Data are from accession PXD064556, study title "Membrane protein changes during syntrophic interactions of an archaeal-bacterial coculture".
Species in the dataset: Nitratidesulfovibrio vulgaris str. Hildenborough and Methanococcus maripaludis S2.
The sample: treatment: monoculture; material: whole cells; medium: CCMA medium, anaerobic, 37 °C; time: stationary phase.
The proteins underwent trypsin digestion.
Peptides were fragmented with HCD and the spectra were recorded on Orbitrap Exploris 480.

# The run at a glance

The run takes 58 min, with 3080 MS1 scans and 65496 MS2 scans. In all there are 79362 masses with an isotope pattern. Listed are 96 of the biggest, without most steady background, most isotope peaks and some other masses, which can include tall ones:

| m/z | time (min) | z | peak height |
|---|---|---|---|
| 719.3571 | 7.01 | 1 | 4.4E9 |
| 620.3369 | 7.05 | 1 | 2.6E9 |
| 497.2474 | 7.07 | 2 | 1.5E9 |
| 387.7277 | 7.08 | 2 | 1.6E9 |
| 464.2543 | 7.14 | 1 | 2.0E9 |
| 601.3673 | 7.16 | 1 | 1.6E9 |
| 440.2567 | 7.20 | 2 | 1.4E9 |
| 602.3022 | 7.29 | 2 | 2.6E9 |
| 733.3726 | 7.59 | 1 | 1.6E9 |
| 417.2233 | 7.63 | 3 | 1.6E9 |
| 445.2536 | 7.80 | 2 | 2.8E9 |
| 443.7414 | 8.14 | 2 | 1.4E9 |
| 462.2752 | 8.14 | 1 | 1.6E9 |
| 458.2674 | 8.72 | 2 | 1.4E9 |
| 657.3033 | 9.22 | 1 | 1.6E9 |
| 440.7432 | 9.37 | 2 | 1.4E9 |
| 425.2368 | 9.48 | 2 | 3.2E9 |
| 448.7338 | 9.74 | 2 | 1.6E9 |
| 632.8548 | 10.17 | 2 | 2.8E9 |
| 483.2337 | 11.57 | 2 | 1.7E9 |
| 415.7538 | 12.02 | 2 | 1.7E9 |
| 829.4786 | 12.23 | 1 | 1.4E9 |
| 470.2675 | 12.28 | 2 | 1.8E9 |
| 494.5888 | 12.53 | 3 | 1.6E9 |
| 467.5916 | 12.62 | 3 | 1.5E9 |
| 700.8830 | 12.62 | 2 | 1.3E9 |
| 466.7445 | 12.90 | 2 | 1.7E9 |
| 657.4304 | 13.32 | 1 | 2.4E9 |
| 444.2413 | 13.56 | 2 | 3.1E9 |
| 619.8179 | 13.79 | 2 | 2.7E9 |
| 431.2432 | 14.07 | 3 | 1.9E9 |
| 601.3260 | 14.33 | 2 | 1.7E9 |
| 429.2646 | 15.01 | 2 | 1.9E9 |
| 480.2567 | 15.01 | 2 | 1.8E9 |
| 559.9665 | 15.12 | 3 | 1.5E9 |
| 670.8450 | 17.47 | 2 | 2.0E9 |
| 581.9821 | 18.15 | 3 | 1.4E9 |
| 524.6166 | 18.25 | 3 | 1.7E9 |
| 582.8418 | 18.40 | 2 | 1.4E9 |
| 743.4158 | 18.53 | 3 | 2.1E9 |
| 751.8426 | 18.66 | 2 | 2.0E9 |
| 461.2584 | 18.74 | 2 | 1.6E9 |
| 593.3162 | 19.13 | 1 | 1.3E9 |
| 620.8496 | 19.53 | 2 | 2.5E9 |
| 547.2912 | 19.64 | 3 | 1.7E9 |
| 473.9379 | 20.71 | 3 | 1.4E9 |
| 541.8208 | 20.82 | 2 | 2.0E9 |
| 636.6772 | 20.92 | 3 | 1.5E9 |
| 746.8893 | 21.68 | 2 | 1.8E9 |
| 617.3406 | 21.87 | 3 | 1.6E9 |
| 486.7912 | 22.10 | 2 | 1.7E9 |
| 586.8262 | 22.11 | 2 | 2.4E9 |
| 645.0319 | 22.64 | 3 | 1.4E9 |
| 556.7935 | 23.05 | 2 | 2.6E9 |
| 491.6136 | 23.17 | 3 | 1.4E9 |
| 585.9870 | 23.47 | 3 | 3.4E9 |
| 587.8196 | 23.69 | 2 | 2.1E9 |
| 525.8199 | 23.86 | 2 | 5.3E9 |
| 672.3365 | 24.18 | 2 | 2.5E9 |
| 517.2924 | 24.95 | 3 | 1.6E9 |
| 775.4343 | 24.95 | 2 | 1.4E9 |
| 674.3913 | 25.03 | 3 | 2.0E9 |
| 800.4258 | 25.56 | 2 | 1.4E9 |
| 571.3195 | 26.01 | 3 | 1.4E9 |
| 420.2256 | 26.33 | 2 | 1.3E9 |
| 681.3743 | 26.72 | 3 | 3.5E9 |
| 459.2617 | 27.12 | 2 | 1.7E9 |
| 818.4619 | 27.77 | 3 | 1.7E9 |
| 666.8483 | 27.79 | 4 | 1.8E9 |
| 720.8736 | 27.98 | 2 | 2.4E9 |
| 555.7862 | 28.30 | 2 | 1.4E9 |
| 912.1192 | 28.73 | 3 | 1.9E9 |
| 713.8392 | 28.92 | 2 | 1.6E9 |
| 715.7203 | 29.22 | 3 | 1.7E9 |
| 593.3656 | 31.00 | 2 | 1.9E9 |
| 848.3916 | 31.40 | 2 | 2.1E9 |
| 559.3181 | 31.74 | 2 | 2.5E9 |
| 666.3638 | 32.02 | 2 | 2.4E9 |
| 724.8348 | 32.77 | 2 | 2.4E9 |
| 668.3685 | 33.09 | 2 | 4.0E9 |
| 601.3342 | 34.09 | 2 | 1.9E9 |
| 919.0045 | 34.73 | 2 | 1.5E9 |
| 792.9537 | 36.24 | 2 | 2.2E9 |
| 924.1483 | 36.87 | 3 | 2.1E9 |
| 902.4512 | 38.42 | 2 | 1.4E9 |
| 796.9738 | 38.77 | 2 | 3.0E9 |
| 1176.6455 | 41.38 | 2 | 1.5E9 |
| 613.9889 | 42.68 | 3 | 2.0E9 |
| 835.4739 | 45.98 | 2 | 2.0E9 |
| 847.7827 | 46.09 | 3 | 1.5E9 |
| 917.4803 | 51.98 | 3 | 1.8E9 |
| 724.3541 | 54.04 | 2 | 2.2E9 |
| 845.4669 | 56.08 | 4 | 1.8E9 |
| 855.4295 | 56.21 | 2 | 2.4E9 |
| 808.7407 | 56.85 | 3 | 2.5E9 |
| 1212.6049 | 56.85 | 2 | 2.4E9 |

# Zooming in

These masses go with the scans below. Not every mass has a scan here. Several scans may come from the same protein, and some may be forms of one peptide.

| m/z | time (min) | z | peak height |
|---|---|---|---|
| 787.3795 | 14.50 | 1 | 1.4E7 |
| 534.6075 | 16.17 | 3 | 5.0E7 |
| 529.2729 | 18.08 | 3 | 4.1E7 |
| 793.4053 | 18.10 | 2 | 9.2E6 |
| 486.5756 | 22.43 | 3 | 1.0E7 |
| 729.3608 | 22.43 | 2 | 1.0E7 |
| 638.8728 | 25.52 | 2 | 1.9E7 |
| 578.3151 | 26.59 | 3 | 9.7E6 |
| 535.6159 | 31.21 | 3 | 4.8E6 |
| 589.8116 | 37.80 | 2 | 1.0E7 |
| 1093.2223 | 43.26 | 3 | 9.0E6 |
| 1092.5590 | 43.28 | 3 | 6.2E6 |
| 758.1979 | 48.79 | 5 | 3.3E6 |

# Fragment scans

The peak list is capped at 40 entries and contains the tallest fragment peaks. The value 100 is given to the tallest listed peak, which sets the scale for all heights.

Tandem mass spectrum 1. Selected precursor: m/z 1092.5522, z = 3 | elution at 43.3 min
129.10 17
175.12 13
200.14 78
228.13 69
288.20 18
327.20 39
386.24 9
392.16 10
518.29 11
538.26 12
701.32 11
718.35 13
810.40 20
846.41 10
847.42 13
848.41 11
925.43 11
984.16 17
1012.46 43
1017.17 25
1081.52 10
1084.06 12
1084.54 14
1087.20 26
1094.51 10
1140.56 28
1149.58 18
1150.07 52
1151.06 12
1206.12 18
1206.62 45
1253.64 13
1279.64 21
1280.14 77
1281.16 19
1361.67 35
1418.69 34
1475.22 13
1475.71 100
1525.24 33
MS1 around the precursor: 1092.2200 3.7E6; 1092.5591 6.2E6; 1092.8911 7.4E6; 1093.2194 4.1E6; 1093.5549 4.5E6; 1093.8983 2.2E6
Hits:
- NLVNNYFIISEKESEELLKSDYETEIR, confident
Annotation: {"y1+": 175.12, "y2+": 288.20, "y4+": 518.29, "y6+": 810.40, "y7+": 925.43, "y8+": 1012.46, "y9+": 1140.56, "y10+": 1253.64, "y19++": 1149.58, "y20++": 1206.12, "y21++": 1279.64, "y24++": 1475.22, "b2+": 228.13, "b3+": 327.20, "b6+": 718.35, "b5-NH3+": 538.26, "b6-NH3+": 701.32, "b7-H2O+": 847.42, "a2+": 200.14, "NNY internal": 392.16, "y20++ isotope": 1206.62}

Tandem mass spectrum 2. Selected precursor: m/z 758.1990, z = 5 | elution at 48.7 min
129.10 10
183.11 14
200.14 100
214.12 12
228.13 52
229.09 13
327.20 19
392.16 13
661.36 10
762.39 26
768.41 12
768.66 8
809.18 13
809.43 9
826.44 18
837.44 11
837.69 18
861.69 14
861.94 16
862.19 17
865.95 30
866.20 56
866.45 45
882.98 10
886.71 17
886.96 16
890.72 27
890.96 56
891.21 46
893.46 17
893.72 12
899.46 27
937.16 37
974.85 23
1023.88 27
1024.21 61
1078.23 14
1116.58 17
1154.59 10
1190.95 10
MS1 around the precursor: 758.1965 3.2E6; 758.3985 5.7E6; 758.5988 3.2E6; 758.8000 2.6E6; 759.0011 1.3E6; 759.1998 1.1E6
Hits:
- NLVNNYFIISEKESEELLKSDYETEIRELIR, probable
Annotation: {"y10++": 661.36, "y12++": 762.39, "y13++": 826.44, "y14++": 882.98, "y22+++": 899.46, "y23+++": 937.16, "y24+++": 974.85, "y25+++": 1023.88, "y26+++": 1078.23, "b2+": 228.13, "b3+": 327.20, "a2+": 200.14, "NNY internal": 392.16, "y25+++ isotope": 1024.21}

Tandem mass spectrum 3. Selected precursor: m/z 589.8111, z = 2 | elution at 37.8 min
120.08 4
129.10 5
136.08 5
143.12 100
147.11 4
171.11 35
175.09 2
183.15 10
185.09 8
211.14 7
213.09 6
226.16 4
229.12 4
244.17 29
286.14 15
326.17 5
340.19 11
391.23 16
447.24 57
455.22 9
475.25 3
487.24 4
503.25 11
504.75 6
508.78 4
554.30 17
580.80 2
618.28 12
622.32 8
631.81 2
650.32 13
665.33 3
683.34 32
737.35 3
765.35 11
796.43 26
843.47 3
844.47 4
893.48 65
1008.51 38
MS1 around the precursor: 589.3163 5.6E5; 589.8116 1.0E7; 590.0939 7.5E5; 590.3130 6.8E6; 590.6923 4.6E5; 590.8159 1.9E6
Hits:
- GIDPLEYFPK, confident
Annotation: {"y1+": 147.11, "y2+": 244.17, "y3+": 391.23, "y4+": 554.30, "y5+": 683.34, "y6+": 796.43, "y7+": 893.48, "y7++": 447.24, "y8+": 1008.51, "y8++": 504.75, "b2+": 171.11, "b3+": 286.14, "y1-H2O+": 129.10, "y2-H2O+": 226.16, "y5-H2O+": 665.33, "a2+": 143.12, "precursor-H2O++": 580.80, "PL-CO internal": 183.15, "DP-CO internal": 185.09, "PL internal": 211.14, "DP internal": 213.09, "ID internal": 229.12, "IDP internal": 326.17, "PLE internal": 340.19, "DPLE internal": 455.22, "PLEY internal": 503.25, "PLEYF internal": 650.32, "immonium F": 120.08, "immonium Y": 136.08}

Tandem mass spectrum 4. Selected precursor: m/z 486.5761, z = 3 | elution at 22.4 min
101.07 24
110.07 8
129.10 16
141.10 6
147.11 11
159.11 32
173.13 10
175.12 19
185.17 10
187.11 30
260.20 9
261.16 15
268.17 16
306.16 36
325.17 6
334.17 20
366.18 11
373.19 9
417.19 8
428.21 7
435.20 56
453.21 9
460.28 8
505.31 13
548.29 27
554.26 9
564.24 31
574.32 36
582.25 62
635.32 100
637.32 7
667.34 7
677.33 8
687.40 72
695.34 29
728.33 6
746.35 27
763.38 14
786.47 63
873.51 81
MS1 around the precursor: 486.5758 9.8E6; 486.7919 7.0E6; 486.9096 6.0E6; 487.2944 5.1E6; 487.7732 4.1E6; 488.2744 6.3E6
Hits:
- LDHSEIQSLEMR, confident
Annotation: {"y1+": 175.12, "y2+": 306.16, "y3+": 435.20, "y4+": 548.29, "y5+": 635.32, "y6+": 763.38, "b3+": 366.18, "b4+": 453.21, "b5+": 582.25, "b6+": 695.34, "y3-H2O+": 417.19, "y6-NH3+": 746.35, "y6-H2O++": 373.19, "b5-H2O+": 564.24, "b6-H2O+": 677.33, "a5+": 554.26, "a6+": 667.34, "immonium Q": 101.07, "immonium H": 110.07}
Another precursor seems to contribute: VSVLNAEIK (2+, m/z 486.79): y1+ 147.11, b2+ 187.11, y2+ 260.20, y4+ 460.28, y5+ 574.32, y6+ 687.40, y7+ 786.47, y8+ 873.51

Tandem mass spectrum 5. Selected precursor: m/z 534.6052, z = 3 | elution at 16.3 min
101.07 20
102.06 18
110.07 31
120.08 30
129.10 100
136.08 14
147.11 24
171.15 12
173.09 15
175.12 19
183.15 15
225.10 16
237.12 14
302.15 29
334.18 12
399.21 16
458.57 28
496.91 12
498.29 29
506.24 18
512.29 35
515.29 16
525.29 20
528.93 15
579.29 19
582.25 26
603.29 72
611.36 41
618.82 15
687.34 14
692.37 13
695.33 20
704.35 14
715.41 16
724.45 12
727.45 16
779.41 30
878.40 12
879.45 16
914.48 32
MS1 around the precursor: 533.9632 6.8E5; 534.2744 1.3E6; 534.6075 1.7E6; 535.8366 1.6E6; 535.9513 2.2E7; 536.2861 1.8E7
Compared with scan 4, this peptide measures about 144.09 Da heavier. The peaks in common include scan 4's b5+ and b6+. Shifted by that mass: that scan's y3+ to 579.29 (y4+ here), y4+ to 692.37 (y5+ here), y5+ to 779.41 (y6+ here).
Hits:
- LDHSEIQSLEM[Oxidation]RK, confident
Annotation: {"y1+": 147.11, "y4+": 579.29, "y5+": 692.37, "y6+": 779.41, "y10++": 618.82, "y11++": 687.34, "y11+++": 458.57, "y12+++": 496.91, "b5+": 582.25, "b6+": 695.33, "y1-H2O+": 129.10, "y4-CH4SO+": 515.29, "y6-CH4SO+": 715.41, "precursor-NH3+++": 528.93, "immonium Q": 101.07, "immonium E": 102.06, "immonium H": 110.07}
Another precursor seems to contribute: NASKDSQFIVISHR (3+, m/z 534.62): y1+ 175.12, y3+ 399.21, y4+ 512.29, y5+ 611.36, y6+ 724.45, b8+ 878.40

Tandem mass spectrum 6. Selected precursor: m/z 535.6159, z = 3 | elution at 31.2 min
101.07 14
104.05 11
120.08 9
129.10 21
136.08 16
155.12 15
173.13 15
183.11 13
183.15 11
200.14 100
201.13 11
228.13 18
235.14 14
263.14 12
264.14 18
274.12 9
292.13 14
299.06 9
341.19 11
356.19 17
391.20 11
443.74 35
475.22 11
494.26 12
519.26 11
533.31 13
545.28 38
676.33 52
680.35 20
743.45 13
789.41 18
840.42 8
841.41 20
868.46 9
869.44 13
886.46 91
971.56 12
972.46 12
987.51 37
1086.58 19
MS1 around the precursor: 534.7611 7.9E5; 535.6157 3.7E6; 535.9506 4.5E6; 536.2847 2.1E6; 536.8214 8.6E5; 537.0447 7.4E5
Hits:
- NIQYVTPLMGFGHK, confident
Annotation: {"y3+": 341.19, "y5+": 545.28, "y6+": 676.33, "y7+": 789.41, "y8+": 886.46, "y8++": 443.74, "y9+": 987.51, "y9++": 494.26, "y10+": 1086.58, "b2+": 228.13, "b3+": 356.19, "b4+": 519.26, "y1-H2O+": 129.10, "y8-NH3+": 869.44, "y12-H2O++": 680.35, "a2+": 200.14, "VT-CO internal": 173.13, "VT-H2O internal": 183.11, "VT internal": 201.13, "YV-CO internal": 235.14, "YV internal": 263.14, "QY-CO internal": 264.14, "QY internal": 292.13, "QYV internal": 391.20, "immonium Q": 101.07, "immonium M": 104.05, "immonium F": 120.08, "immonium Y": 136.08}

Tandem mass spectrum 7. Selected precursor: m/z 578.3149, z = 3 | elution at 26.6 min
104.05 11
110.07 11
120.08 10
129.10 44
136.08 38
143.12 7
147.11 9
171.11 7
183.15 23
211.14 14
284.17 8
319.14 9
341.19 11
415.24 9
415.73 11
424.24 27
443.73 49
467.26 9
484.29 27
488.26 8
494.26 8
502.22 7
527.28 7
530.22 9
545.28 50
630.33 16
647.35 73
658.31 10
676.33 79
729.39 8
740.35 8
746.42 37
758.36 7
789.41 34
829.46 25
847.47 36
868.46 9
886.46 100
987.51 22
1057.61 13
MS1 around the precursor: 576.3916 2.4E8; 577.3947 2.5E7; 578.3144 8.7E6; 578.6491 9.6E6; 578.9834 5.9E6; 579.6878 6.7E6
Compared with scan 6, the neutral mass is about 128.10 Da heavier. Recurring here: scan 6's y3+, y5+, y6+, y7+, y8+, y8++, y9+ and y9++. Moved by the same mass: scan 6's b3+ to 484.29 (b4+ here), b4+ to 647.35 (b5+ here).
Hits:
- KNIQYVTPLMGFGHK, confident
Annotation: {"y1+": 147.11, "y2+": 284.17, "y3+": 341.19, "y4+": 488.26, "y5+": 545.28, "y6+": 676.33, "y7+": 789.41, "y8+": 886.46, "y8++": 443.73, "y9+": 987.51, "y9++": 494.26, "b4+": 484.29, "b5+": 647.35, "b6+": 746.42, "b7+": 847.47, "b7++": 424.24, "b9+": 1057.61, "y1-H2O+": 129.10, "b4-NH3+": 467.26, "b5-NH3+": 630.33, "b6-NH3+": 729.39, "b7-H2O+": 829.46, "b7-NH3++": 415.73, "PL-CO internal": 183.15, "PL internal": 211.14, "immonium M": 104.05, "immonium H": 110.07, "immonium F": 120.08, "immonium Y": 136.08}

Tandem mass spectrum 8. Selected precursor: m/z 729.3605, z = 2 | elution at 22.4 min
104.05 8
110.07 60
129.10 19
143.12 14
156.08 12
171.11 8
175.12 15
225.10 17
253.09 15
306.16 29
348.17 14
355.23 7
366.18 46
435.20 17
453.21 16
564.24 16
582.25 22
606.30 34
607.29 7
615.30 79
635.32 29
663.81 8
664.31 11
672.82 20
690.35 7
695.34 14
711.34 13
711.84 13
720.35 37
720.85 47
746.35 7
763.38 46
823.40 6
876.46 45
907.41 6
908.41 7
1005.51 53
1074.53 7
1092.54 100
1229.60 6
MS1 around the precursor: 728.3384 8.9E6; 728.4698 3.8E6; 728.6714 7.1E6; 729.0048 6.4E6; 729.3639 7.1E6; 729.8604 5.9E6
Same neutral mass as scan 4, at another charge and at about the same time. Recurring here: scan 4's b4+, b5+, b6+, y1+, y2+, y3+, y5+ and y6+.
Hits:
- LDHSEIQSLEMR, confident
Annotation: {"y1+": 175.12, "y2+": 306.16, "y3+": 435.20, "y5+": 635.32, "y6+": 763.38, "y7+": 876.46, "y8+": 1005.51, "y9+": 1092.54, "y10+": 1229.60, "y10++": 615.30, "y11++": 672.82, "b3+": 366.18, "b4+": 453.21, "b5+": 582.25, "b6+": 695.34, "b7+": 823.40, "y6-NH3+": 746.35, "y9-H2O+": 1074.53, "y10-H2O++": 606.30, "y11-H2O++": 663.81, "y11-NH3++": 664.31, "b5-H2O+": 564.24, "precursor-H2O++": 720.35, "HS internal": 225.10, "DH internal": 253.09, "immonium M": 104.05, "immonium H": 110.07, "precursor-H2O++ isotope": 720.85}

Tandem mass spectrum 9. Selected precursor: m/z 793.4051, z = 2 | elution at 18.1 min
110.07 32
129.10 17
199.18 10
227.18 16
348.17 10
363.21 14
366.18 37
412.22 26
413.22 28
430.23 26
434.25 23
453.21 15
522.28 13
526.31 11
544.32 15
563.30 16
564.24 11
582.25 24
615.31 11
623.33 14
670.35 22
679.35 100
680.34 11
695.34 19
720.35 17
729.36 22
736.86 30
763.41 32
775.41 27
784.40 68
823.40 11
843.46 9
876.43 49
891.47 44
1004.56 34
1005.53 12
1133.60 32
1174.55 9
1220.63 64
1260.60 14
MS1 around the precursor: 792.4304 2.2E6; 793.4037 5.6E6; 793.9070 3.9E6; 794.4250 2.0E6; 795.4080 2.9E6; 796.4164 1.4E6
Against scan 5, the neutral mass is about 16.00 Da lighter. The peaks in common include that scan's b5+ and b6+. Shifted by that mass, divided by the ion's charge: scan 5's y4+ to 563.30, y6+ to 763.41, y11++ to 679.35.
Hits:
- LDHSEIQSLEMRK, confident
Annotation: {"y3+": 434.25, "y4+": 563.30, "y6+": 763.41, "y7+": 891.47, "y8+": 1004.56, "y9+": 1133.60, "y10+": 1220.63, "y11++": 679.35, "y12++": 736.86, "b3+": 366.18, "b4+": 453.21, "b5+": 582.25, "b6+": 695.34, "b7+": 823.40, "b12++": 720.35, "y1-H2O+": 129.10, "y11-H2O++": 670.35, "b5-H2O+": 564.24, "precursor-H2O++": 784.40, "immonium H": 110.07}

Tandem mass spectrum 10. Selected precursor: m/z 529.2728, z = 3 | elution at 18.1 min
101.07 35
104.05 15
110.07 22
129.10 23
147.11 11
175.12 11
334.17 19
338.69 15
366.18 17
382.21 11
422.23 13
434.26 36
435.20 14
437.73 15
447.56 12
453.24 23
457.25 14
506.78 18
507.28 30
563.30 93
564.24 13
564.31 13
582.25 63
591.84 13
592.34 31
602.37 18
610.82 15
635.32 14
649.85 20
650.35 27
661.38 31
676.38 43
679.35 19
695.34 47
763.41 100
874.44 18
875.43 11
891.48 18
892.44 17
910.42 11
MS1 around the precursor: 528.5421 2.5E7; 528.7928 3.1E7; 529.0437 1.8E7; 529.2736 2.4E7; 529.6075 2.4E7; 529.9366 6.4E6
Same neutral mass as scan 9, in a different charge state and at about the same time. The peaks in common include scan 9's b3+, b5+, b6+, y3+, y4+, y6+, y7+ and y11++.
Hits:
- LDHSEIQSLEMRK, confident
Annotation: {"y1+": 147.11, "y3+": 434.26, "y4+": 563.30, "y5+": 676.38, "y5++": 338.69, "y6+": 763.41, "y6++": 382.21, "y7+": 891.48, "y10++": 610.82, "y11++": 679.35, "y11+++": 453.24, "b3+": 366.18, "b5+": 582.25, "b6+": 695.34, "b8+": 910.42, "y1-H2O+": 129.10, "y7-NH3+": 874.44, "y7-NH3++": 437.73, "b4-H2O+": 435.20, "b5-H2O+": 564.24, "immonium Q": 101.07, "immonium M": 104.05, "immonium H": 110.07}

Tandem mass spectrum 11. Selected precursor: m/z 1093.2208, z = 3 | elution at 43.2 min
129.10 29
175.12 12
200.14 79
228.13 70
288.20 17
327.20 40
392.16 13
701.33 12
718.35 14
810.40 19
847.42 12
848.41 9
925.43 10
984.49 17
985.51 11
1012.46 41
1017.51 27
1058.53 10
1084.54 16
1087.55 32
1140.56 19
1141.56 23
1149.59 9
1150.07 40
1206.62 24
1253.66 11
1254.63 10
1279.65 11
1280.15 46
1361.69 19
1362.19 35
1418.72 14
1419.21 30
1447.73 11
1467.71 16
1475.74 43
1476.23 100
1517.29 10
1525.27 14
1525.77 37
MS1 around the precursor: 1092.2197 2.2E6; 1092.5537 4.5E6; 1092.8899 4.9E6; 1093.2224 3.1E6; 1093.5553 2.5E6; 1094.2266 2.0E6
Hits:
- NLVNNYFIISEKESEELLKSDYETEIR via the M+2 peak, probable
Annotation: {"y1+": 175.12, "y2+": 288.20, "y6+": 810.40, "y7+": 925.43, "y8+": 1012.46, "y9+": 1140.56, "y21++": 1279.65, "b2+": 228.13, "b3+": 327.20, "b6+": 718.35, "b6-NH3+": 701.33, "b7-H2O+": 847.42, "a2+": 200.14, "NNY internal": 392.16, "y9+ isotope": 1141.56, "y21++ isotope": 1280.15}

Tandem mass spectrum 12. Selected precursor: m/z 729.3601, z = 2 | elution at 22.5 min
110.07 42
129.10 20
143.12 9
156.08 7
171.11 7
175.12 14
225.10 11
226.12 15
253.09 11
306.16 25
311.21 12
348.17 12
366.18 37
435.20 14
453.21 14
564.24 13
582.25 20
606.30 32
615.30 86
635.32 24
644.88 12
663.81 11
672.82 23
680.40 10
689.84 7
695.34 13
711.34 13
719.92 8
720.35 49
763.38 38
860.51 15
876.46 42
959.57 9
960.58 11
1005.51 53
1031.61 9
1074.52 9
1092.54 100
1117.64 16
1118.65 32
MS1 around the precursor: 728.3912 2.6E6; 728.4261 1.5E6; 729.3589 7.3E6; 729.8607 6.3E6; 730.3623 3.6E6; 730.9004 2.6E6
Same precursor as scan 8 and at about the same time. Recurring here: that scan's y3+, y5+, y6+, y7+, y8+, y9+, y10++ and y11++.
Hits:
- LDHSEIQSLEMR, confident
Annotation: {"y1+": 175.12, "y2+": 306.16, "y3+": 435.20, "y5+": 635.32, "y6+": 763.38, "y7+": 876.46, "y8+": 1005.51, "y9+": 1092.54, "y10++": 615.30, "y11++": 672.82, "b3+": 366.18, "b4+": 453.21, "b5+": 582.25, "b6+": 695.34, "y9-H2O+": 1074.52, "y10-H2O++": 606.30, "y11-H2O++": 663.81, "b5-H2O+": 564.24, "precursor-H2O++": 720.35, "HS internal": 225.10, "DH internal": 253.09, "immonium H": 110.07}

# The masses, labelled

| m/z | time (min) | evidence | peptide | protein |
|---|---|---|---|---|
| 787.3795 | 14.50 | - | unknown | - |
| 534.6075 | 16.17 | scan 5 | LDHSEIQSLEM[Oxidation]RK | Uncharacterized protein (Q6M0W0) |
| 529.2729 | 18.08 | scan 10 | LDHSEIQSLEMRK | Uncharacterized protein (Q6M0W0) |
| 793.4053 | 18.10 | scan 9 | LDHSEIQSLEMRK | Uncharacterized protein (Q6M0W0) |
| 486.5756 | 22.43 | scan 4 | LDHSEIQSLEMR | Uncharacterized protein (Q6M0W0) |
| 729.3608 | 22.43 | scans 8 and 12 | LDHSEIQSLEMR | Uncharacterized protein (Q6M0W0) |
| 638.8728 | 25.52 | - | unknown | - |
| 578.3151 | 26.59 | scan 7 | KNIQYVTPLMGFGHK | Uncharacterized protein (Q6M0W0) |
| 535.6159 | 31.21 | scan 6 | NIQYVTPLMGFGHK | Uncharacterized protein (Q6M0W0) |
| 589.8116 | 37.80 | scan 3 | GIDPLEYFPK | Uncharacterized protein (Q6M0W0) |
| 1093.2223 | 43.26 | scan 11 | NLVNNYFIISEKESEELLKSDYETEIR via the M+2 peak | Uncharacterized protein (Q6M0W0) |
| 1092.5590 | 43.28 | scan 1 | NLVNNYFIISEKESEELLKSDYETEIR | Uncharacterized protein (Q6M0W0) |
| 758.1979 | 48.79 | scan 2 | NLVNNYFIISEKESEELLKSDYETEIRELIR | Uncharacterized protein (Q6M0W0) |

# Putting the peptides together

- Scans 1, 2, 3, 4, 5, 6, 7, 8, 9, 10, 11 and 12: 7 peptides of Uncharacterized protein (MMP0158, Q6M0W0). These scans cover residues 116-142, 146-176 and 179-188 of its 199 residues.